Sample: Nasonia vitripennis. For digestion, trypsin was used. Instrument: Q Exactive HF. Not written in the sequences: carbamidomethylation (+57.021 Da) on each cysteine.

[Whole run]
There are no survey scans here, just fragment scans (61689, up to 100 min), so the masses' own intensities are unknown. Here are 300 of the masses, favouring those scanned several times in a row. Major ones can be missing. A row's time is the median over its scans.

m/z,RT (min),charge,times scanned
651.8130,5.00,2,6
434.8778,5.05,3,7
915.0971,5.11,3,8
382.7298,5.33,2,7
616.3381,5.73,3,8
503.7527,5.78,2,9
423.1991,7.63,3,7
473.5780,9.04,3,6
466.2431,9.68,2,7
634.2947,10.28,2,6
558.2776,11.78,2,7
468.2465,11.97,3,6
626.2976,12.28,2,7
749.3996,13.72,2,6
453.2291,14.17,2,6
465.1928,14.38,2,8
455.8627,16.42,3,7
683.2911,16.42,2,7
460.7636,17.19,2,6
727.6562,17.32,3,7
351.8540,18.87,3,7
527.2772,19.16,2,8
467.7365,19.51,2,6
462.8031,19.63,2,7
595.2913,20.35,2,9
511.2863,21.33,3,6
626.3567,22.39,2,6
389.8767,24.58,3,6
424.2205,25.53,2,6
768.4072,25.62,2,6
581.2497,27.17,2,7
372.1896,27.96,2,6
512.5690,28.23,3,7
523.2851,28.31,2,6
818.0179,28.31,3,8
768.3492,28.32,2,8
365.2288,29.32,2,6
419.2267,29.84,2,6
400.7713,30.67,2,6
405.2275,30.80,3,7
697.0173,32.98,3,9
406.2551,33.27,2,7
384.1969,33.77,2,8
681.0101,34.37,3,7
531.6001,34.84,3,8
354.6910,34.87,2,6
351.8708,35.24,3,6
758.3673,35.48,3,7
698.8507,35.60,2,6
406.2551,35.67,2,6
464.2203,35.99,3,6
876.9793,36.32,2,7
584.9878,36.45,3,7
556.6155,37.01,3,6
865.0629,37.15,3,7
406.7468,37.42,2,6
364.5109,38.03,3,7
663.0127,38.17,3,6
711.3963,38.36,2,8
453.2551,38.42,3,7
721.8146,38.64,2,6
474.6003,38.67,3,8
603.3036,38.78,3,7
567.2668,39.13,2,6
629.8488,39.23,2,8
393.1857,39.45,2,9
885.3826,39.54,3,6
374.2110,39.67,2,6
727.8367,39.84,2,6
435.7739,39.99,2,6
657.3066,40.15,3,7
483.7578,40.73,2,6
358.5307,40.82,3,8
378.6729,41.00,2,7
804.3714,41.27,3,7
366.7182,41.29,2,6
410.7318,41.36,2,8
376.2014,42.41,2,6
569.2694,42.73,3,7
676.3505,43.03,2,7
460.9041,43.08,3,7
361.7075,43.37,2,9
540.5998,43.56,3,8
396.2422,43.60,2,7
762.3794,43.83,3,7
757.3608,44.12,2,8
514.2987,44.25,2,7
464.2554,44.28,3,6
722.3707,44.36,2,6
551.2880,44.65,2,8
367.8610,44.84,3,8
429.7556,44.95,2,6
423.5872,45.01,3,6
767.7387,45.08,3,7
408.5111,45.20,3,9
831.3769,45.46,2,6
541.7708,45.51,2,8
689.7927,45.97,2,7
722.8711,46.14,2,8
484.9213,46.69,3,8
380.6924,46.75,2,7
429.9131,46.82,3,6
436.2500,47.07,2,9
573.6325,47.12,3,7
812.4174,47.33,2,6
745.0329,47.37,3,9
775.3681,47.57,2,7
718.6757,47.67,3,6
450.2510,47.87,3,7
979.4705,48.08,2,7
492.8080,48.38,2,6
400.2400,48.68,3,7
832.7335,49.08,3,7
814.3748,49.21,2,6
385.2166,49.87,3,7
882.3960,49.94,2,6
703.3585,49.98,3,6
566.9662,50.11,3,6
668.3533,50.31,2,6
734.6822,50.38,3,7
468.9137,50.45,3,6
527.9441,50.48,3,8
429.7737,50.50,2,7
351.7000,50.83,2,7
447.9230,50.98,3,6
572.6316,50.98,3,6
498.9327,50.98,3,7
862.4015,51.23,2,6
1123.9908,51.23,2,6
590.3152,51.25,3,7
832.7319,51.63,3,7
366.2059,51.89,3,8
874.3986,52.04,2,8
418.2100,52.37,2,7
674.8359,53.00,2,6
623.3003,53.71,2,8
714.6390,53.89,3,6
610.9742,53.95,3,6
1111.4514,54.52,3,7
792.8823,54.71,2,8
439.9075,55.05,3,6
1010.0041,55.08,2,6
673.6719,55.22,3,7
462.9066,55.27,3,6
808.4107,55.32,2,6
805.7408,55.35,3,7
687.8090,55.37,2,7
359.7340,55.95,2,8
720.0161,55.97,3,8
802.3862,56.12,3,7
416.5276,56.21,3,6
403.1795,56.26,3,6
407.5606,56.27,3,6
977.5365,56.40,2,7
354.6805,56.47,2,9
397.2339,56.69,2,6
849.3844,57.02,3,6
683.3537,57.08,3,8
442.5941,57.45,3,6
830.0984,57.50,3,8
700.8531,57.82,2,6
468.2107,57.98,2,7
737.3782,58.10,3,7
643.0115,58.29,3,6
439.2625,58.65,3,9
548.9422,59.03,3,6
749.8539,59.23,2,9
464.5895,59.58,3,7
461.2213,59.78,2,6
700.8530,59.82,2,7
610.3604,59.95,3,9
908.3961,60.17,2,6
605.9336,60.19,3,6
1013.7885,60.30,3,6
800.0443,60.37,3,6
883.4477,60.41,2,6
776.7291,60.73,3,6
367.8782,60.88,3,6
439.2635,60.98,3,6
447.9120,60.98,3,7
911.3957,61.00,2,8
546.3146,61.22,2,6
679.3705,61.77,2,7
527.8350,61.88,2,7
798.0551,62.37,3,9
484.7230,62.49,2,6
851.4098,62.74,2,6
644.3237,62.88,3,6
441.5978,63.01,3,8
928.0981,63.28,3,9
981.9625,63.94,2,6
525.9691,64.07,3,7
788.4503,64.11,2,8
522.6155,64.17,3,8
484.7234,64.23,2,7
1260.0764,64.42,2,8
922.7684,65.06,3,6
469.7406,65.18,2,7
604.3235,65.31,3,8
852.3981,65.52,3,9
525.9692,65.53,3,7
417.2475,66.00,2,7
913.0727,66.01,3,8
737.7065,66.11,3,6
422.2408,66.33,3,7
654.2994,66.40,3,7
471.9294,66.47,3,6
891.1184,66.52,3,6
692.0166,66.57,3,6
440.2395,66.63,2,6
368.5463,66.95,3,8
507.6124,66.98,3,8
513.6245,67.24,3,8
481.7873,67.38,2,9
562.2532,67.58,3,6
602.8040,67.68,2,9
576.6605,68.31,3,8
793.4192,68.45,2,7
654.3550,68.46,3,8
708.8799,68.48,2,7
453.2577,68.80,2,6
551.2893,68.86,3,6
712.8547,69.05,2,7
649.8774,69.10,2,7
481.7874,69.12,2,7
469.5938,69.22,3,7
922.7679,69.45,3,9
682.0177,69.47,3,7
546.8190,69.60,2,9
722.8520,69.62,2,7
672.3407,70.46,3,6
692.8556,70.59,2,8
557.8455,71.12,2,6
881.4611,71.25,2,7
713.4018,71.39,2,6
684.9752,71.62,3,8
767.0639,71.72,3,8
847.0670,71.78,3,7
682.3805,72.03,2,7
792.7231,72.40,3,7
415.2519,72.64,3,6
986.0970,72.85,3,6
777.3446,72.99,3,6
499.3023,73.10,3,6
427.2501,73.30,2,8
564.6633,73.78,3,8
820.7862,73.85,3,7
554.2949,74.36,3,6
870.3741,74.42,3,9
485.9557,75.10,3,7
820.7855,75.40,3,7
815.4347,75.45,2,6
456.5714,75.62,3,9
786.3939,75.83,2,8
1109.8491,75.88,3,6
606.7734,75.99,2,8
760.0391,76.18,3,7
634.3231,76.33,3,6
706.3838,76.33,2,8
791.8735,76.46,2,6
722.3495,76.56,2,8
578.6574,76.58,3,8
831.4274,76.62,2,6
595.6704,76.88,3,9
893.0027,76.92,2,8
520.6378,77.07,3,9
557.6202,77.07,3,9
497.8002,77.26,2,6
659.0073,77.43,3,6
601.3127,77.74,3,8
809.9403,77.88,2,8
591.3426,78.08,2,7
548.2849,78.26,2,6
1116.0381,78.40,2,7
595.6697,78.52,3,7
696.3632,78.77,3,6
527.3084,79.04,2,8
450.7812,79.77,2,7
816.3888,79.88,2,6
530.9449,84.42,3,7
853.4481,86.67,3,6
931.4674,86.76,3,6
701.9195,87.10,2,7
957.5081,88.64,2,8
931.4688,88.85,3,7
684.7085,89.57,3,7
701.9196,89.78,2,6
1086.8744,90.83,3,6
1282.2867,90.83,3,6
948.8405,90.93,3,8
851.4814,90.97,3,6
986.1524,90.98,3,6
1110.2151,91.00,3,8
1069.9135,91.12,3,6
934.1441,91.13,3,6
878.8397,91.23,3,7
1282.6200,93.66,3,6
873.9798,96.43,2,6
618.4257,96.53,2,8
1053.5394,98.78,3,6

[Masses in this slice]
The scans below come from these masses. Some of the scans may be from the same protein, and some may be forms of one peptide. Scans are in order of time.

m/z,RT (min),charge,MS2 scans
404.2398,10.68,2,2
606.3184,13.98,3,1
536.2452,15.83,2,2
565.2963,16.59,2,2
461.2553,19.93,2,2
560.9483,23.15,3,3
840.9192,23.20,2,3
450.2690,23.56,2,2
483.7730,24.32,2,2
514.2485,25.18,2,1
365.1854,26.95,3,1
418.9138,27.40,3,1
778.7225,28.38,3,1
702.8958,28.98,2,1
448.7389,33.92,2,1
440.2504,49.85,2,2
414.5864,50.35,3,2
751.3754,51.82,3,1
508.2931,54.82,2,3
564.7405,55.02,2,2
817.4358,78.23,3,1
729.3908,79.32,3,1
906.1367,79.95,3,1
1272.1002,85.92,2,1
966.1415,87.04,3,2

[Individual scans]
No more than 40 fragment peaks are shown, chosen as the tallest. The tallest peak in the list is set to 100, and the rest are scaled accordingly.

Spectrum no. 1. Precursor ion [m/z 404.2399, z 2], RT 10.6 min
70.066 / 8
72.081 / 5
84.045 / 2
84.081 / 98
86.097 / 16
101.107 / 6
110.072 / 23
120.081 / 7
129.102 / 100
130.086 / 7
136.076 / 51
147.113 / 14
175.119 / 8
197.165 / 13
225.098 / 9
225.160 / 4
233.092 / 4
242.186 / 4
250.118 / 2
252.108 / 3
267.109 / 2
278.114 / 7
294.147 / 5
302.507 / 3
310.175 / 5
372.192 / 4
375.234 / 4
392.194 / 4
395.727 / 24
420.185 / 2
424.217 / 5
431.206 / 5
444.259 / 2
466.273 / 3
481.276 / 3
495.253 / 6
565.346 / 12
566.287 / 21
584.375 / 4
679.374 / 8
Candidate: KLAANYK - 0.99
Source protein: Peptidoglycan-recognition protein (100117452, A0A7M6UDC7)
Ion assignments:
immonium K-17 84.081
immonium L/I 86.097
a(1) 101.107
y(1)-18 129.102
y(1)-17 130.086
immonium Y 136.076
y(1) 147.113
b(2)-17 225.160
b(2) 242.186
y(2) 310.175
parent-17^2+ 395.727
int. AANY 420.185
y(3) 424.217
b(5)-17 481.276
y(4) 495.253
y(5) 566.287
y(6) 679.374

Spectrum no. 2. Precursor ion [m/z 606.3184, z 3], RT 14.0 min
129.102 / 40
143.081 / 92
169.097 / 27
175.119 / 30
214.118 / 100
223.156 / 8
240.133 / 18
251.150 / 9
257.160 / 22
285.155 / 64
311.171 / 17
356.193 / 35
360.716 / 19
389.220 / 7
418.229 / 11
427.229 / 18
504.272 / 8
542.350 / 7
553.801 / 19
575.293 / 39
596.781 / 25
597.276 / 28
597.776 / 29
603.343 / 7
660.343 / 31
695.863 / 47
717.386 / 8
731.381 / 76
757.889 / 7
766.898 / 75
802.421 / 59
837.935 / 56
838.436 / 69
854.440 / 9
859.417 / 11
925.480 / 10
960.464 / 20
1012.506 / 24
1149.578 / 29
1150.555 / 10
Candidate: AAAAAAAAVHSAHNVGGKDK - 0.99
Source protein: RalBP1-associated Eps domain-containing protein 1 (A0A7M7Q6Q1)
Ion assignments:
y(1)-18 129.102
b(2) 143.081
b(3) 214.118
a(4) 257.160
b(4) 285.155
b(5) 356.193
b(6) 427.229
y(5) 504.272
y(11)^2+ 575.293
y(6) 603.343
y(13)^2+ 660.343
y(14)^2+ 695.863
y(7) 717.386
y(15)^2+ 731.381
y(16)-18^2+ 757.889
y(16)^2+ 766.898
y(17)^2+ 802.421
y(18)^2+ 837.935
y(18)^2+ 13C 838.436
y(8) 854.440
y(9) 925.480
y(10) 1012.506
y(11) 1149.578

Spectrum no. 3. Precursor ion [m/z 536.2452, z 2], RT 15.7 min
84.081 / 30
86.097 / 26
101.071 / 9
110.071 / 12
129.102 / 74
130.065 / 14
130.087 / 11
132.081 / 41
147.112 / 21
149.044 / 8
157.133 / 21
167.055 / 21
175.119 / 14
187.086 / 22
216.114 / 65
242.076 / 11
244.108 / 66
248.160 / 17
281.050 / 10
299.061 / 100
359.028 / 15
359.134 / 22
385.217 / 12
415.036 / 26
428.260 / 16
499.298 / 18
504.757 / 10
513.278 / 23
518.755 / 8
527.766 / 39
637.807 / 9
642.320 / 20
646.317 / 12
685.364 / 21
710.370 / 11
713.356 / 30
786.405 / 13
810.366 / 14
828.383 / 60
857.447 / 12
Candidate: GWDAEGAHTK - 0.99
Source protein: Peptidoglycan-recognition protein (100117452, A0A7M6UDC7)
Ion assignments:
immonium K-17 84.081
immonium H 110.071
y(1)-18 129.102
y(1)-17 130.087
y(1) 147.112
a(2) 216.114
b(2) 244.108
y(2) 248.160
b(3) 359.134
y(3) 385.217
y(5) 513.278
y(6) 642.320
y(7) 713.356
y(8)-18 810.366
y(8) 828.383
Probable second peptide in the scan: QSATGEAPVGR (2+), giving y(1) 175.119, y(4) 428.260, y(5) 499.298, y(7) 685.364, y(8) 786.405, y(9) 857.447

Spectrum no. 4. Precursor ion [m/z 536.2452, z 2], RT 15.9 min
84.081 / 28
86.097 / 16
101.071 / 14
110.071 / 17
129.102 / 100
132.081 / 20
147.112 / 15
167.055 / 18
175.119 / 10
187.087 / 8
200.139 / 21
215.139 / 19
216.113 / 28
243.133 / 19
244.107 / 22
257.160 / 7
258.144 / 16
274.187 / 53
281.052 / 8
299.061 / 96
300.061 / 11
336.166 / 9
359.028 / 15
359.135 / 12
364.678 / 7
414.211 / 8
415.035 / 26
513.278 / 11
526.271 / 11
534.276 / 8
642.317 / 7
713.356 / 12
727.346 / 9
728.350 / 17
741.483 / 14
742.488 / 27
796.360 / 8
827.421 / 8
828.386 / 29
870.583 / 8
Same precursor as scan 3 and at about the same time. Recurring here: scan 3's b(2), b(3), y(1), y(5), y(6), y(7) and y(8).
Candidate: GWDAEGAHTK - 0.99
Source protein: Peptidoglycan-recognition protein (100117452, A0A7M6UDC7)
Ion assignments:
immonium K-17 84.081
immonium H 110.071
y(1)-18 129.102
y(1) 147.112
a(2) 216.113
b(2) 244.107
b(3) 359.135
y(5) 513.278
y(6) 642.317
y(7) 713.356
y(8) 828.386

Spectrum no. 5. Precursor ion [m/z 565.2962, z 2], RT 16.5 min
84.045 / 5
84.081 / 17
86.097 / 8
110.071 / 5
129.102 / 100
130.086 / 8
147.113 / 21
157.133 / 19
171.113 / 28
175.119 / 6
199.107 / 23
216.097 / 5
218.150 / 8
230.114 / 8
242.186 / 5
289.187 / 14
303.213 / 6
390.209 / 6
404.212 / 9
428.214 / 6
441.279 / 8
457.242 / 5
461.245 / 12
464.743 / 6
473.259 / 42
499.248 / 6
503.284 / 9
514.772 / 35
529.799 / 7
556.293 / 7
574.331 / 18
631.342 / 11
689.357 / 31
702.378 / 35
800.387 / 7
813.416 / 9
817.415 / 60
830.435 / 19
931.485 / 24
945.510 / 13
Candidate: TPTQAQVDAAK - 0.99
Source protein: Peptidoglycan-recognition protein (100117452, A0A7M6UDC7)
Ion assignments:
immonium Q-17 84.045
immonium K-17 84.081
y(1)-18 129.102
y(1)-17 130.086
y(1) 147.113
a(2) 171.113
b(2) 199.107
y(2) 218.150
int. TQ 230.114
y(3) 289.187
y(4) 404.212
b(4) 428.214
y(9)-18^2+ 457.242
b(5) 499.248
y(5) 503.284
y(10)^2+ 514.772
parent-18^2+ 556.293
y(6) 631.342
y(7) 702.378
y(8)-17 813.416
y(8) 830.435
y(9) 931.485
Probable second peptide in the scan: ALKQDLAQSR (2+), giving y(1) 175.119, y(3) 390.209, b(4) 441.279, y(4) 461.245, y(5) 574.331, y(6) 689.357, y(7) 817.415, y(8) 945.510

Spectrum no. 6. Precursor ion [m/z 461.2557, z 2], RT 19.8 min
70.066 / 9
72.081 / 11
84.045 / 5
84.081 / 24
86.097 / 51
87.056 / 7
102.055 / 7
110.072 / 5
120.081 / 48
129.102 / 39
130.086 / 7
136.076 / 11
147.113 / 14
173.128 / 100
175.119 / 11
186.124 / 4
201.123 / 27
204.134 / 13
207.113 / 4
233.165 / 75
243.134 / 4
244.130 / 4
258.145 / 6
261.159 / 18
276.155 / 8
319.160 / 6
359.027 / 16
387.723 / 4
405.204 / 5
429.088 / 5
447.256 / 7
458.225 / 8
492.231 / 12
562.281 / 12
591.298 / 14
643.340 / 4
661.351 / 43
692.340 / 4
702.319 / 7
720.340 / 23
Candidate: FIVDKDGK - 0.99
Source protein: Glutathione peroxidase (100677983, A0A7M7HDW6)
Ion assignments:
immonium V 72.081
immonium K-17 84.081
immonium L/I 86.097
immonium F 120.081
y(1)-18 129.102
y(1)-17 130.086
y(1) 147.113
y(2)-18 186.124
y(2) 204.134
a(2) 233.165
int. DK 244.130
b(2) 261.159
y(3) 319.160
y(7)^2+ 387.723
y(4) 447.256
int. VDKD 458.225
y(5) 562.281
y(6)-18 643.340
y(6) 661.351

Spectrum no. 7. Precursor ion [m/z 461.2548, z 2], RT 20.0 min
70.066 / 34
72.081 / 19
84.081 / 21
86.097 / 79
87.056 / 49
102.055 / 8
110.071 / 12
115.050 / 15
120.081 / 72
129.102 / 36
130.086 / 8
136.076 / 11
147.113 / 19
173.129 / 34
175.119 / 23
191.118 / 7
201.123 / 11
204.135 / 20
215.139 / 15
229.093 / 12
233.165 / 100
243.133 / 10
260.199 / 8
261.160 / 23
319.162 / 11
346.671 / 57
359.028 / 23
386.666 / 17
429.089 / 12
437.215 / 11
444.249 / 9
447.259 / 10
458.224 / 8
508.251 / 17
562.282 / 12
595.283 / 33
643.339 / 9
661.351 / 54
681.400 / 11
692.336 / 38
The same precursor as scan 6 and at about the same time. Recurring here: that scan's b(2), y(1), y(2), y(3), y(4), y(5) and y(6).
Candidate: FIVDKDGK - 0.99
Source protein: Glutathione peroxidase (100677983, A0A7M7HDW6)
Ion assignments:
immonium V 72.081
immonium K-17 84.081
immonium L/I 86.097
immonium F 120.081
y(1)-18 129.102
y(1)-17 130.086
y(1) 147.113
y(2) 204.135
a(2) 233.165
b(2) 261.160
y(3) 319.162
y(4) 447.259
int. VDKD 458.224
y(5) 562.282
y(6)-18 643.339
y(6) 661.351

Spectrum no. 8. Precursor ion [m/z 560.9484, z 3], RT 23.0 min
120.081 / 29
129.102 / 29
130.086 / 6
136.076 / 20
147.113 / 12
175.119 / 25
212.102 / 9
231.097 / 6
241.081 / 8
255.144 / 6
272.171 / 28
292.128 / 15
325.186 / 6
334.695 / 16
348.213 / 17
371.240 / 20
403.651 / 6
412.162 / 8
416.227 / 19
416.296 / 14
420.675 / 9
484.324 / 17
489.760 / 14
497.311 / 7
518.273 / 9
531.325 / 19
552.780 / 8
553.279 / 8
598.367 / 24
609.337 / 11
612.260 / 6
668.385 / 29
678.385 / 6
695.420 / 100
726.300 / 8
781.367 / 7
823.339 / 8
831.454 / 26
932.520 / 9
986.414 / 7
Candidate: EENKENNQPNIVPR - 0.90
Source protein: Peptidoglycan-recognition protein (100117452, A0A7M6UDC7)
Ion assignments:
y(1) 175.119
int. PN 212.102
a(2) 231.097
b(2)-18 241.081
y(2)-17 255.144
y(2) 272.171
int. PNI 325.186
y(6)^2+ 348.213
y(3) 371.240
b(7)-18^2+ 420.675
y(4) 484.324
y(5) 598.367
b(5)-18 612.260
y(6) 695.420
b(6)-18 726.300
b(8) 986.414

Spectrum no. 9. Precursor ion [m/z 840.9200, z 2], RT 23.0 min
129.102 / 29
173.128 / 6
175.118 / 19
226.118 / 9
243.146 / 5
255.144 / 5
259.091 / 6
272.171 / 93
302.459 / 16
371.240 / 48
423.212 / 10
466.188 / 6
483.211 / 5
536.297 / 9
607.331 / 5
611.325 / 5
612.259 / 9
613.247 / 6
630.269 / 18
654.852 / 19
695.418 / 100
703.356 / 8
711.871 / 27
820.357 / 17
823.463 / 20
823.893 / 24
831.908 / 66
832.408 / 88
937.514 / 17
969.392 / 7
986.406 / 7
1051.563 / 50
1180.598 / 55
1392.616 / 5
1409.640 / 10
The same neutral mass as scan 8, in a different charge state and at about the same time. Recurring here: scan 8's b(8), y(1), y(2), y(3) and y(6).
Candidate: EENKENNQPNIVPR - 0.99
Source protein: Peptidoglycan-recognition protein (100117452, A0A7M6UDC7)
Ion assignments:
y(1) 175.118
int. QP 226.118
int. NK 243.146
y(2)-17 255.144
b(2) 259.091
y(2) 272.171
y(3) 371.240
b(4)-18 483.211
b(5)-18 612.259
b(5)-17 613.247
b(5) 630.269
y(11)^2+ 654.852
y(6) 695.418
y(12)-17^2+ 703.356
y(12)^2+ 711.871
y(7) 823.463
parent-18^2+ 831.908
parent-17^2+ 832.408
y(8) 937.514
b(8)-17 969.392
b(8) 986.406
y(9) 1051.563
y(10) 1180.598
b(12)-17 1392.616
b(12) 1409.640

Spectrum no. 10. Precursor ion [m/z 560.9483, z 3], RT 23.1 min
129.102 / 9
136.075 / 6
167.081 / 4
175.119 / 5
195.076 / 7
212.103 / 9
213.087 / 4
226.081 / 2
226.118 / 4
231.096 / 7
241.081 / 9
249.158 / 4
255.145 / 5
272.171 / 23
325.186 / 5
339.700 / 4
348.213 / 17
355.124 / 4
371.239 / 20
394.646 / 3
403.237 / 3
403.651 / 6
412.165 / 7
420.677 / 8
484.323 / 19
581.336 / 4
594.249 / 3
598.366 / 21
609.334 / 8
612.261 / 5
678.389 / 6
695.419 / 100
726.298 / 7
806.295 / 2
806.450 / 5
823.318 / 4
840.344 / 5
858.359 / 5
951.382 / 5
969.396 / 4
The same precursor as scan 8 and at about the same time. The peaks in common include scan 8's y(1), y(2), y(3), y(4), y(5), y(6) and y(6)^2+.
Candidate: EENKENNQPNIVPR - 0.99
Source protein: Peptidoglycan-recognition protein (100117452, A0A7M6UDC7)
Ion assignments:
y(1) 175.119
int. PN 212.103
int. QP 226.118
a(2) 231.096
b(2)-18 241.081
y(2)-17 255.145
y(2) 272.171
int. PNI 325.186
y(6)-17^2+ 339.700
y(6)^2+ 348.213
b(3)-18 355.124
y(3) 371.239
b(7)-18^2+ 420.677
y(4) 484.323
y(5)-17 581.336
y(5) 598.366
b(5)-18 612.261
y(6)-17 678.389
y(6) 695.419
b(6)-18 726.298
y(7)-17 806.450
b(7)-18 840.344
b(7) 858.359
b(8)-17 969.396

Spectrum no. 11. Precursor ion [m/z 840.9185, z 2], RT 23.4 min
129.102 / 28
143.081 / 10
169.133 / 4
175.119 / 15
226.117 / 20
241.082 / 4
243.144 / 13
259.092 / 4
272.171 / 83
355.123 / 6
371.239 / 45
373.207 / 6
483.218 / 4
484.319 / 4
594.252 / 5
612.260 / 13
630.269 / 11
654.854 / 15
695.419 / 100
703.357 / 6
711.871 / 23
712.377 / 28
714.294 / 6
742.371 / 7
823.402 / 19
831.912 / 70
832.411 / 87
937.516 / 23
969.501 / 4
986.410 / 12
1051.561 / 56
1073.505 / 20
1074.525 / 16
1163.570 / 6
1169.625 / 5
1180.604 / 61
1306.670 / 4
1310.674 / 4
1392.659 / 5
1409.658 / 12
Same neutral mass as scan 10, in a different charge state and at about the same time. Recurring here: that scan's y(1), y(2), y(3), y(4) and y(6).
Candidate: EENKENNQPNIVPR - 0.99
Source protein: Peptidoglycan-recognition protein (100117452, A0A7M6UDC7)
Ion assignments:
y(1) 175.119
int. QP 226.117
b(2)-18 241.082
int. NK 243.144
b(2) 259.092
y(2) 272.171
b(3)-18 355.123
y(3) 371.239
b(4)-18 483.218
y(4) 484.319
b(5)-18 612.260
b(5) 630.269
y(11)^2+ 654.854
y(6) 695.419
y(12)-17^2+ 703.357
y(12)^2+ 711.871
y(12)^2+ 13C 712.377
parent-18^2+ 831.912
parent-17^2+ 832.411
y(8) 937.516
b(8) 986.410
y(9) 1051.561
y(10)-17 1163.570
y(10) 1180.604
b(12) 1409.658

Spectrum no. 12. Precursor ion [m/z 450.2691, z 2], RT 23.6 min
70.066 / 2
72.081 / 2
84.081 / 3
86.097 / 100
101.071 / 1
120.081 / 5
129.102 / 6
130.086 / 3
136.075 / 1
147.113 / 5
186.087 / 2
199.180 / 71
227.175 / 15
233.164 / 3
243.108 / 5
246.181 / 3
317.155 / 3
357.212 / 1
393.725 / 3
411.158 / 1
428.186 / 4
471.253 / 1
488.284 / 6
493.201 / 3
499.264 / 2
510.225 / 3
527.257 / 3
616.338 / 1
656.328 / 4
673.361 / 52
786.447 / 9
Candidate: LLGQNQVK - 0.99
Source protein: Peptidoglycan-recognition protein (100117452, A0A7M6UDC7)
Ion assignments:
immonium V 72.081
immonium K-17 84.081
immonium L/I 86.097
immonium Q 101.071
y(1)-18 129.102
y(1)-17 130.086
y(1) 147.113
int. GQ 186.087
a(2) 199.180
b(2) 227.175
int. QN 243.108
y(2) 246.181
y(3)-17 357.212
y(7)^2+ 393.725
int. GQNQ 428.186
y(4)-17 471.253
y(4) 488.284
y(5) 616.338
y(6)-17 656.328
y(6) 673.361
y(7) 786.447

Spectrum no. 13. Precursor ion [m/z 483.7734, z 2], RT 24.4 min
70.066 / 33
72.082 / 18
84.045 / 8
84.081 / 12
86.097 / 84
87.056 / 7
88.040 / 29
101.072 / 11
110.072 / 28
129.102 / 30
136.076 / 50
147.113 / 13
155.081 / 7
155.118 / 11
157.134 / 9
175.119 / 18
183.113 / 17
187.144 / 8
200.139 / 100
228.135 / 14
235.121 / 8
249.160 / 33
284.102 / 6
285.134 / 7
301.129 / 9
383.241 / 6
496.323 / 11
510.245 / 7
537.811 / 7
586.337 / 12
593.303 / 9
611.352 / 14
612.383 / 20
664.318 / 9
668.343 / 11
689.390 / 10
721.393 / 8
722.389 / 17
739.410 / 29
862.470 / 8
Candidate: NIQDLHVK - 0.99
Source protein: Peptidoglycan-recognition protein (100117452, A0A7M6UDC7)
Ion assignments:
immonium V 72.082
immonium Q-17 84.045
immonium K-17 84.081
immonium L/I 86.097
a(1) 87.056
immonium D 88.040
immonium Q 101.072
immonium H 110.072
y(1)-18 129.102
y(1) 147.113
a(2) 200.139
b(2) 228.135
y(3) 383.241
y(4) 496.323
y(5) 611.352
y(6)-18 721.393
y(6)-17 722.389
y(6) 739.410

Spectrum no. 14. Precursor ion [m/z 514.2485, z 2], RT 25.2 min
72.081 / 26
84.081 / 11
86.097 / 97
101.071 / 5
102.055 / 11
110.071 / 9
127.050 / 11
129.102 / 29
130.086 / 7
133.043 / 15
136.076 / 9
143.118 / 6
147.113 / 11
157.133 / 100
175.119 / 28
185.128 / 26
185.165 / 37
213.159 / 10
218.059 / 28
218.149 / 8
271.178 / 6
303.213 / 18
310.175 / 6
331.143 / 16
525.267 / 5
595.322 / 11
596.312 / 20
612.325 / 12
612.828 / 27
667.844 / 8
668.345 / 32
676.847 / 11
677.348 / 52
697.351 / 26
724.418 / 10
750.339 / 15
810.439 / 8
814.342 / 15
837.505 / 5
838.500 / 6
Candidate: CGLTATNYK - 0.99
Source protein: Glutathione peroxidase (100677983, A0A7M7HDW6)
Ion assignments:
immonium K-17 84.081
immonium L/I 86.097
y(1)-18 129.102
y(1)-17 130.086
a(1) 133.043
immonium Y 136.076
y(1) 147.113
b(2) 218.059
y(2) 310.175
b(3) 331.143
y(4) 525.267
y(6) 697.351
y(7) 810.439

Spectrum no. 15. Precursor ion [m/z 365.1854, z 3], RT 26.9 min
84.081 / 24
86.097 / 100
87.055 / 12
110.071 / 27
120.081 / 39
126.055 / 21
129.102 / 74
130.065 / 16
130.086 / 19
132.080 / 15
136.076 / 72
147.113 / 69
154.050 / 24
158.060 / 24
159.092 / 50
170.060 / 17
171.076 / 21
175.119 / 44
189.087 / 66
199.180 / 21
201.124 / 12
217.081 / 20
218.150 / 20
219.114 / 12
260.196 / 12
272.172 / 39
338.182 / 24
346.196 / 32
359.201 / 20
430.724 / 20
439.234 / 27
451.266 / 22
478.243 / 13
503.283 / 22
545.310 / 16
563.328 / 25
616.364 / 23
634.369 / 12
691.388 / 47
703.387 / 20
Candidate: SEWGAYKPR - 0.99
Source protein: Peptidoglycan-recognition protein (100117452, A0A7M6UDC7)
Ion assignments:
immonium K-17 84.081
immonium Y 136.076
immonium W 159.092
y(1) 175.119
a(2) 189.087
b(2) 217.081
y(2) 272.172
y(6)^2+ 346.196
y(7)-17^2+ 430.724
y(7)^2+ 439.234
y(4) 563.328
y(5) 634.369
y(6) 691.388

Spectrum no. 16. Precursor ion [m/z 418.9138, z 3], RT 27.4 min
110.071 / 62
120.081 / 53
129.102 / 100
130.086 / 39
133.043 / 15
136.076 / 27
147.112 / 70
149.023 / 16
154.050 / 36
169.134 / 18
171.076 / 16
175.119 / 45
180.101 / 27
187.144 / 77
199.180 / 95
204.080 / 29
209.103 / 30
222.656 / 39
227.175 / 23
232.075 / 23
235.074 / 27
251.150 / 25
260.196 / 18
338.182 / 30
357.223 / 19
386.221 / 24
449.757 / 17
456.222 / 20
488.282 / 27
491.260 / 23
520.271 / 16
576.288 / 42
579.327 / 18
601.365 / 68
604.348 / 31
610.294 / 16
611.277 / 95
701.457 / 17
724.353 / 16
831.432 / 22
Candidate: SRLPVEELRR - 0.90
Source protein: RalBP1-associated Eps domain-containing protein 1 (A0A7M7Q6Q1)
Ion assignments:
y(1) 175.119
y(3)^2+ 222.656
b(3) 357.223
y(7)^2+ 449.757

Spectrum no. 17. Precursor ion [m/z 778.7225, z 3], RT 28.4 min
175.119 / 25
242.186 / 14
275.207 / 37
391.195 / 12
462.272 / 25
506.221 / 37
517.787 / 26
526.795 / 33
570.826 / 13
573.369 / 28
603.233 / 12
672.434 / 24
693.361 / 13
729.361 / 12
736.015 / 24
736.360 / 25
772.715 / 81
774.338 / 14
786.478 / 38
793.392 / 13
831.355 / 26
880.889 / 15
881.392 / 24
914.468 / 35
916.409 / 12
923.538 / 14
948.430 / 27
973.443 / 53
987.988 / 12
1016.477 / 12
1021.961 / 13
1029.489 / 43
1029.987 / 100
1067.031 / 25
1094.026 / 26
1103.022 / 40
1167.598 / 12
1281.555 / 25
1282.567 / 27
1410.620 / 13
Candidate: no reliable match

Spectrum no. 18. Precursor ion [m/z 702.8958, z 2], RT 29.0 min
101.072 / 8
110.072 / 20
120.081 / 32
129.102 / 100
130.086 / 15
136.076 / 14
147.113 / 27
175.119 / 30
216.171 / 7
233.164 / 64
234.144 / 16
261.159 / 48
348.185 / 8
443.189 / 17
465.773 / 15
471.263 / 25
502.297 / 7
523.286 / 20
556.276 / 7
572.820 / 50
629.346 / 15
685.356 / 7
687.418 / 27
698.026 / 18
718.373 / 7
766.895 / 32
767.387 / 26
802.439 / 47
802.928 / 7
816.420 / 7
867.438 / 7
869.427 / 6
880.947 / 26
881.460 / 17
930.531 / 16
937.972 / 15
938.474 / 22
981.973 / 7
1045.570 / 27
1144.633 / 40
Against scan 6, the neutral mass is about 483.28 Da heavier. Recurring here: that scan's b(2). Moved by the same mass: that scan's y(2) to 687.418 (y(6) here), y(3) to 802.439 (y(7) here), y(4) to 930.531 (y(8) here), y(5) to 1045.570 (y(9) here), y(6) to 1144.633 (y(10) here).
Candidate: FIVDKDGKVVER - 0.99
Source protein: Glutathione peroxidase (100677983, A0A7M7HDW6)
Ion assignments:
immonium F 120.081
y(1) 175.119
a(2) 233.164
b(2) 261.159
y(8)^2+ 465.773
y(4) 502.297
y(9)^2+ 523.286
y(10)^2+ 572.820
y(6) 687.418
b(6) 718.373
y(7) 802.439
y(8) 930.531
y(9) 1045.570
y(10) 1144.633

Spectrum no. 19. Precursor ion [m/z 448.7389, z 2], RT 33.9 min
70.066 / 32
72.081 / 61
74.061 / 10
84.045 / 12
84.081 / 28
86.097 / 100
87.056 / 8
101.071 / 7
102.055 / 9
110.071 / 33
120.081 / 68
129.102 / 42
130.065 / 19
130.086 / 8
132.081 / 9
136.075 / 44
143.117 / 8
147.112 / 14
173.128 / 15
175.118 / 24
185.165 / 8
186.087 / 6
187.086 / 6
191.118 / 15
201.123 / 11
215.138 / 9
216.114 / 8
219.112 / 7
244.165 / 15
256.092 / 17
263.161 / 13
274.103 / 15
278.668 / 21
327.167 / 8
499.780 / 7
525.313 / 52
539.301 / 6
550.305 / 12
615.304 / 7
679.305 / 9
Candidate: no reliable match

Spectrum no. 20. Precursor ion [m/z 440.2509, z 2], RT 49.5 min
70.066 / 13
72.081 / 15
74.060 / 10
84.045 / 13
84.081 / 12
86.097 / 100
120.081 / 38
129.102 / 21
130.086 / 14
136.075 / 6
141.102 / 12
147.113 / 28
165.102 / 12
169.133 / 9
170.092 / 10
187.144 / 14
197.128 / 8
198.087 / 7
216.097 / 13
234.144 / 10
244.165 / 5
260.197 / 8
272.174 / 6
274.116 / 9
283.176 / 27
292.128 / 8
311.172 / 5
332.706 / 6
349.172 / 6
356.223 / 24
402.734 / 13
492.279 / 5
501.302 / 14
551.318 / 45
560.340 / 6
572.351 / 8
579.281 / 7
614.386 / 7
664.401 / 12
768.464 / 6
Candidate: GGTLGSFIK - 0.99
Source protein: Glutathione peroxidase (100677983, A0A7M7HDW6)
Ion assignments:
immonium T 74.060
immonium K-17 84.081
immonium L/I 86.097
immonium F 120.081
y(1)-18 129.102
y(1)-17 130.086
y(1) 147.113
b(3)-18 198.087
b(3) 216.097
y(2) 260.197
int. GSF-18 274.116
int. GSF 292.128
b(4)-18 311.172
y(6)^2+ 332.706
y(8)-18^2+ 402.734
y(5) 551.318
y(6) 664.401

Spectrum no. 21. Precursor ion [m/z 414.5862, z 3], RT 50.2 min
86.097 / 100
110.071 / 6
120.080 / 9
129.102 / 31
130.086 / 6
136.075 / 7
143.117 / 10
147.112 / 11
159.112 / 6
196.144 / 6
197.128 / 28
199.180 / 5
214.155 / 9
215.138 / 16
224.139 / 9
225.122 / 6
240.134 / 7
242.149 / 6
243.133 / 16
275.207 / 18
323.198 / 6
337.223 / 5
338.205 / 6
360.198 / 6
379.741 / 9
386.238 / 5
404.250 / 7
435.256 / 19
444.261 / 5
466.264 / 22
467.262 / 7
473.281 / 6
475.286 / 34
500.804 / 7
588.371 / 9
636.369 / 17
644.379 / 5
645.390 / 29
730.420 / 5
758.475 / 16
Candidate: QLLELGLAEKK - 0.99
Source protein: Peptidoglycan-recognition protein (100117452, A0A7M6UDC7)
Ion assignments:
immonium L/I 86.097
y(1)-18 129.102
y(1)-17 130.086
y(1) 147.112
a(2) 214.155
int. LE-28 215.138
b(2)-18 224.139
b(2)-17 225.122
b(2) 242.149
int. LE 243.133
y(2) 275.207
y(6)^2+ 323.198
b(3)-18 337.223
b(3)-17 338.205
y(7)^2+ 379.741
y(3)-18 386.238
y(3) 404.250
y(8)-18^2+ 435.256
y(8)^2+ 444.261
b(4)-18 466.264
y(4) 475.286
y(9)^2+ 500.804
y(5) 588.371
b(6)-18 636.369
y(6) 645.390
y(7) 758.475

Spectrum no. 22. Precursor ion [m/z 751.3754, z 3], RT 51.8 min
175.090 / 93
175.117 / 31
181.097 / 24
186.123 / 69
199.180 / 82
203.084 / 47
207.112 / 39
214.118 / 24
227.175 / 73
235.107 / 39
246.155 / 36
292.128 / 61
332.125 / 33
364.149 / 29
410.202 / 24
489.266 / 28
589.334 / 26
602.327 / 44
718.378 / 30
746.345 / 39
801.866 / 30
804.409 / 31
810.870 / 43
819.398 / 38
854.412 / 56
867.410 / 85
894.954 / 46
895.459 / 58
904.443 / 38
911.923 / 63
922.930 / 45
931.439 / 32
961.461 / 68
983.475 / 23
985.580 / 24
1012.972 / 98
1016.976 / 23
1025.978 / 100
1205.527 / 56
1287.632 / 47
Candidate: unidentified

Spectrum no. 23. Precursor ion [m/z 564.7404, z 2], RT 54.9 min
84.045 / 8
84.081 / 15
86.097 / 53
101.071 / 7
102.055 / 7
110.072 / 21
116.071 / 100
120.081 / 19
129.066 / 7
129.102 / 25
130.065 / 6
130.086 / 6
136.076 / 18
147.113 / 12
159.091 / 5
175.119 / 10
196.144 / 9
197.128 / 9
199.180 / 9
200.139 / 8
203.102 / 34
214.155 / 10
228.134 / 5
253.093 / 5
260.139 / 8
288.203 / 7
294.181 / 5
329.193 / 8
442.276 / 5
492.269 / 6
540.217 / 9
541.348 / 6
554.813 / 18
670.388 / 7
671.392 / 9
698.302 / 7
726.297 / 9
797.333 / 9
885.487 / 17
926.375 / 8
Candidate: TWDHWAESP - 0.99
Source protein: Peptidoglycan-recognition protein (100117452, A0A7M6UDC7)
Ion assignments:
immonium E-18 84.045
immonium E 102.055
immonium H 110.072
y(1) 116.071
immonium W 159.091
y(2) 203.102
a(2) 260.139
b(4) 540.217
a(5) 698.302
b(5) 726.297
b(6) 797.333
b(7) 926.375

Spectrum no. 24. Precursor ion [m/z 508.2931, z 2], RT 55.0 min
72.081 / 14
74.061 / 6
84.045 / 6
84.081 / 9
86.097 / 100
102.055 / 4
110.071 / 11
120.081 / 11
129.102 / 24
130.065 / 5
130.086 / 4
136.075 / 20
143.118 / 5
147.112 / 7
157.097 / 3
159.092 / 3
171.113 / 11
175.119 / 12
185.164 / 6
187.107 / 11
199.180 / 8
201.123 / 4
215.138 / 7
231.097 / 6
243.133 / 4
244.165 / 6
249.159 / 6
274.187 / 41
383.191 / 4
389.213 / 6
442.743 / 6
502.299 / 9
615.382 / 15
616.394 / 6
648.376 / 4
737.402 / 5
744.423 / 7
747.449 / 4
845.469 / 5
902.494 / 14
Candidate: IGTELIDVR - 0.99
Source protein: Uncharacterized protein (100120884, A0A7M7G601)
Ion assignments:
immonium V 72.081
immonium T 74.061
immonium E-18 84.045
immonium L/I 86.097
immonium E 102.055
a(2) 143.118
b(2) 171.113
y(1) 175.119
int. EL-28 215.138
int. TE 231.097
int. EL 243.133
a(3) 244.165
y(2) 274.187
b(4)-18 383.191
y(3) 389.213
y(8)-18^2+ 442.743
y(4) 502.299
y(5) 615.382
y(6) 744.423
y(7) 845.469
y(8) 902.494

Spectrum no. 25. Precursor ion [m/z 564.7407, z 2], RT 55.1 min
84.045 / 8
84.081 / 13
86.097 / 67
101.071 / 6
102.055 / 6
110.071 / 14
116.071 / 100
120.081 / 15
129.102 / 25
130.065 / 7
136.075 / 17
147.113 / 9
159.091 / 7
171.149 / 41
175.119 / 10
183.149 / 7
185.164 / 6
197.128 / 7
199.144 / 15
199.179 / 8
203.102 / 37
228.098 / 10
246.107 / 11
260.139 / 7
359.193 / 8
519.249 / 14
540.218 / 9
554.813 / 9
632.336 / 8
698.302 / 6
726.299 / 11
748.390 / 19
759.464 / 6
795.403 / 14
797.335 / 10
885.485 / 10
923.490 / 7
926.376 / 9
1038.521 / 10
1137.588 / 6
The same precursor as scan 23 and at about the same time. Shared peaks include that scan's b(4), b(5), b(6), b(7), y(1) and y(2).
Candidate: TWDHWAESP - 0.99
Source protein: Peptidoglycan-recognition protein (100117452, A0A7M6UDC7)
Ion assignments:
immonium E-18 84.045
immonium E 102.055
immonium H 110.071
y(1) 116.071
immonium W 159.091
y(2) 203.102
a(2) 260.139
b(4) 540.218
a(5) 698.302
b(5) 726.299
b(6) 797.335
b(7) 926.376
Probable second peptide in the scan: VVSSAIVDKYIGESAR (3+), giving y(1) 175.119, b(2) 199.144, y(5) 519.249, y(6) 632.336, y(7) 795.403, y(8) 923.490, y(9) 1038.521, y(10) 1137.588

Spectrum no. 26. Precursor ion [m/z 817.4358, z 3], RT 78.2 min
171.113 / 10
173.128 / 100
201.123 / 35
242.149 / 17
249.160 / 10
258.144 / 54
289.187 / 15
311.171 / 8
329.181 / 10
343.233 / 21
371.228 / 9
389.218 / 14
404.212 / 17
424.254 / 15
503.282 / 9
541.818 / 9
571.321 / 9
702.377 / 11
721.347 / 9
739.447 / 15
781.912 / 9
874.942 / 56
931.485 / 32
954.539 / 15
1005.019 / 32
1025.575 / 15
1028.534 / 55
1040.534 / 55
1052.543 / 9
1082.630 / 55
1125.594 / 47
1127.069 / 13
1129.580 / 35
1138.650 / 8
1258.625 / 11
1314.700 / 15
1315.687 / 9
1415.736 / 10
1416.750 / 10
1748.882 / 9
Relative to scan 5, the neutral mass is about 1320.71 Da heavier. Shared peaks include scan 5's y(3), y(4), y(5), y(7) and y(9).
Candidate: SIGIAFIGEFTGKTPTQAQVDAAK - 0.99
Source protein: Peptidoglycan-recognition protein (100117452, A0A7M6UDC7)
Ion assignments:
int. IG 171.113
a(2) 173.128
b(2) 201.123
int. GIA 242.149
b(3) 258.144
y(3) 289.187
a(4) 343.233
b(4) 371.228
int. GIAF 389.218
y(4) 404.212
b(5)-18 424.254
y(5) 503.282
b(6)-18 571.321
y(7) 702.377
y(15)^2+ 781.912
y(17)^2+ 874.942
y(9) 931.485
y(19)^2+ 1005.019
y(10) 1028.534
y(20)^2+ 1040.534
y(22)^2+ 1125.594
y(11) 1129.580
y(13) 1314.700
y(14) 1415.736
y(14) 13C 1416.750
y(17) 1748.882

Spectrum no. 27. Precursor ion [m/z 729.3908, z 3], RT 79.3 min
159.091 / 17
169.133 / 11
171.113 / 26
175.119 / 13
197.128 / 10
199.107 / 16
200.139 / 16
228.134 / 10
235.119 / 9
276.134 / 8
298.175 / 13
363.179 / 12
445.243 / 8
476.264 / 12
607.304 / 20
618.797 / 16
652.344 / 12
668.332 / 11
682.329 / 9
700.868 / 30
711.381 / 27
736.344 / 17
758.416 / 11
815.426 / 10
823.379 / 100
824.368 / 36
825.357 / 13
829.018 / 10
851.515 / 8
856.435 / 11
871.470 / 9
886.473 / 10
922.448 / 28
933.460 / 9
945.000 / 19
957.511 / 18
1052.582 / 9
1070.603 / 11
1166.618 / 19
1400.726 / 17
Candidate: TPVFIVEPHNEVLPYIYR - 0.99
Source protein: Uncharacterized protein (100120884, A0A7M7G601)
Ion assignments:
a(2) 171.113
y(1) 175.119
b(2) 199.107
b(3) 298.175
b(4) 445.243
y(10)^2+ 652.344
y(11)^2+ 700.868
y(5) 711.381
y(14)^2+ 871.470
y(15)^2+ 945.000
y(8) 1052.582
y(9) 1166.618
y(11) 1400.726
Probable second peptide in the scan: GLEDKKYDEWVSEMIGMR (3+), giving y(3) 363.179, y(4) 476.264, y(5) 607.304, y(6) 736.344, y(7) 823.379, y(8) 922.448

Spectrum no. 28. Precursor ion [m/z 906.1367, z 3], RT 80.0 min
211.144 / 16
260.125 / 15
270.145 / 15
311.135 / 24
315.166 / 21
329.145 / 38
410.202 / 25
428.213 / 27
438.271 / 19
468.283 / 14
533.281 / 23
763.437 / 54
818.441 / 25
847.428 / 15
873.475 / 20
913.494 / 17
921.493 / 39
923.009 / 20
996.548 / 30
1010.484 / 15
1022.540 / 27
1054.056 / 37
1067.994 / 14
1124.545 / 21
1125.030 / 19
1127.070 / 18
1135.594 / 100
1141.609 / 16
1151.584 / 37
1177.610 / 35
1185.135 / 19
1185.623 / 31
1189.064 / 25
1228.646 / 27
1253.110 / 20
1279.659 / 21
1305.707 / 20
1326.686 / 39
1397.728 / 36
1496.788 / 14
Candidate: SATSVYDFVVNNIKGEEVPLDKYK at M+1 - 0.90
Source protein: Glutathione peroxidase (100677983, A0A7M7HDW6)
Ion assignments:
int. PL 211.144
b(3) 260.125
int. KGE 315.166
b(4)-18 329.145
b(5)-18 428.213
y(3) 438.271
y(6) 763.437
y(15)^2+ 873.475
y(16)^2+ 923.009
y(17)^2+ 996.548
y(18)^2+ 1054.056
y(19)-17^2+ 1127.070
y(19)^2+ 1135.594
y(10) 1177.610
y(20)^2+ 1185.135
y(21)^2+ 1228.646
y(11) 1305.707

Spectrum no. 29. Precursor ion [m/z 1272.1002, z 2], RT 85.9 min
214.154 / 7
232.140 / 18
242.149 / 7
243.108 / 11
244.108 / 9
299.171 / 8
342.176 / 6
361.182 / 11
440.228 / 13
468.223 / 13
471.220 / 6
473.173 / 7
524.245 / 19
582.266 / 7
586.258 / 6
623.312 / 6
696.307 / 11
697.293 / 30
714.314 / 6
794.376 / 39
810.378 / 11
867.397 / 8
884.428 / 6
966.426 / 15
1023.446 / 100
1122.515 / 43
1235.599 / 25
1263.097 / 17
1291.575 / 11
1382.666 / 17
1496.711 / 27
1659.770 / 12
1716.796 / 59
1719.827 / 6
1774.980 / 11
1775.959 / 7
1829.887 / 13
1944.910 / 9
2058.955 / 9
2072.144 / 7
Candidate: QLGWNDIGYNFLVGGDGNVYEGR - 0.99
Source protein: Peptidoglycan-recognition protein (100117452, A0A7M6UDC7)
Ion assignments:
a(2) 214.154
y(2) 232.140
b(2) 242.149
int. GW 244.108
b(3) 299.171
y(3) 361.182
b(4)-17 468.223
int. GWND 473.173
y(4) 524.245
b(5)-17 582.266
y(5) 623.312
b(6)-18 696.307
b(6)-17 697.293
b(6) 714.314
y(7) 794.376
b(7)-17 810.378
b(8)-17 867.397
b(8) 884.428
y(9) 966.426
y(10) 1023.446
y(11) 1122.515
y(12) 1235.599
parent-18^2+ 1263.097
b(11)-17 1291.575
y(13) 1382.666
y(14) 1496.711
y(15) 1659.770
y(16) 1716.796
y(17) 1829.887
y(18) 1944.910
y(19) 2058.955

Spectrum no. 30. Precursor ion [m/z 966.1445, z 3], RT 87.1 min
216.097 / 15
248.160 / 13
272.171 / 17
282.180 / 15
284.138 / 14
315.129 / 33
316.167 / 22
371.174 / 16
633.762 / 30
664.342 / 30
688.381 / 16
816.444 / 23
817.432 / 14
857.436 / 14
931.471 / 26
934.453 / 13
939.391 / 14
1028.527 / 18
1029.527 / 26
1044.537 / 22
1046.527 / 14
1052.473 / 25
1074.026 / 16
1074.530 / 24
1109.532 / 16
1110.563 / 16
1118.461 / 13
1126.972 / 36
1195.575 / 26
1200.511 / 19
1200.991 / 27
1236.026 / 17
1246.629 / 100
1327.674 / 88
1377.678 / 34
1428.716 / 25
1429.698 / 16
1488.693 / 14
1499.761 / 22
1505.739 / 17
Candidate: NTNGCQFFITTIATPWLDGAHTVFGK - 0.90
Source protein: Peptidyl-prolyl cis-trans isomerase (A0A7M7QLW0)
Ion assignments:
b(2) 216.097
int. PW 284.138
y(12)^2+ 664.342
y(6) 688.381
y(8) 816.444
y(16)^2+ 857.436
y(9) 931.471
y(19)-17^2+ 1029.527
y(10) 1044.537
y(22)-18^2+ 1246.629
y(12) 1327.674
y(13) 1428.716
y(14) 1499.761

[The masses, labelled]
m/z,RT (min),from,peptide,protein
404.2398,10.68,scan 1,KLAANYK,Peptidoglycan-recognition protein (A0A7M6UDC7)
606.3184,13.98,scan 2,AAAAAAAAVHSAHNVGGKDK,RalBP1-associated Eps domain-containing protein 1 (A0A7M7Q6Q1)
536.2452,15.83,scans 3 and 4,GWDAEGAHTK,Peptidoglycan-recognition protein (A0A7M6UDC7)
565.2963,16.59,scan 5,TPTQAQVDAAK,Peptidoglycan-recognition protein (A0A7M6UDC7)
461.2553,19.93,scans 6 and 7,FIVDKDGK,Glutathione peroxidase (A0A7M7HDW6)
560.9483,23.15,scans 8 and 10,EENKENNQPNIVPR,Peptidoglycan-recognition protein (A0A7M6UDC7)
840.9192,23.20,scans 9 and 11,EENKENNQPNIVPR,Peptidoglycan-recognition protein (A0A7M6UDC7)
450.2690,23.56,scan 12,LLGQNQVK,Peptidoglycan-recognition protein (A0A7M6UDC7)
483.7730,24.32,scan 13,NIQDLHVK,Peptidoglycan-recognition protein (A0A7M6UDC7)
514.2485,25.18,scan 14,CGLTATNYK,Glutathione peroxidase (A0A7M7HDW6)
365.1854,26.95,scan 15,SEWGAYKPR,Peptidoglycan-recognition protein (A0A7M6UDC7)
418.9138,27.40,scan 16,SRLPVEELRR,RalBP1-associated Eps domain-containing protein 1 (A0A7M7Q6Q1)
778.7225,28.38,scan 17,unlabelled,-
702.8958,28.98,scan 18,FIVDKDGKVVER,Glutathione peroxidase (A0A7M7HDW6)
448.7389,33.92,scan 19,unlabelled,-
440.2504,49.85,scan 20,GGTLGSFIK,Glutathione peroxidase (A0A7M7HDW6)
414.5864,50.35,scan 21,QLLELGLAEKK,Peptidoglycan-recognition protein (A0A7M6UDC7)
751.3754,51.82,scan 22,unlabelled,-
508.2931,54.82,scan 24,IGTELIDVR,Uncharacterized protein (A0A7M7G601)
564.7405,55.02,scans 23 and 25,TWDHWAESP,Peptidoglycan-recognition protein (A0A7M6UDC7)
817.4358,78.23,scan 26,SIGIAFIGEFTGKTPTQAQVDAAK,Peptidoglycan-recognition protein (A0A7M6UDC7)
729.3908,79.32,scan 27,TPVFIVEPHNEVLPYIYR,Uncharacterized protein (A0A7M7G601)
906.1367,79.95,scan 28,SATSVYDFVVNNIKGEEVPLDKYK at M+1,Glutathione peroxidase (A0A7M7HDW6)
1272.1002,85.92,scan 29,QLGWNDIGYNFLVGGDGNVYEGR,Peptidoglycan-recognition protein (A0A7M6UDC7)
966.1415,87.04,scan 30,NTNGCQFFITTIATPWLDGAHTVFGK,Peptidyl-prolyl cis-trans isomerase (A0A7M7QLW0)

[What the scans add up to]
- Scans 1, 3, 4, 5, 8, 9, 10, 11, 12, 13, 15, 21, 23, 25, 26 and 29: 11 peptides of Peptidoglycan-recognition protein (100117452, A0A7M6UDC7). These scans cover residues 23-45, 81-121, 127-175 and 190-198 of its 198 residues.
- Scans 2 and 16: 2 peptides of RalBP1-associated Eps domain-containing protein 1 (A0A7M7Q6Q1). These scans cover residues 271-280 and 371-390 of its 691 residues.
- Scans 6, 7, 14, 18, 20 and 28: 5 peptides of Glutathione peroxidase (100677983, A0A7M7HDW6). These scans cover residues 35-58, 71-79, 151-159 and 165-176 of its 194 residues.
- Scans 24 and 27: 2 peptides of Uncharacterized protein (100120884, A0A7M7G601). These scans cover residues 11-28 and 366-374 of its 387 residues.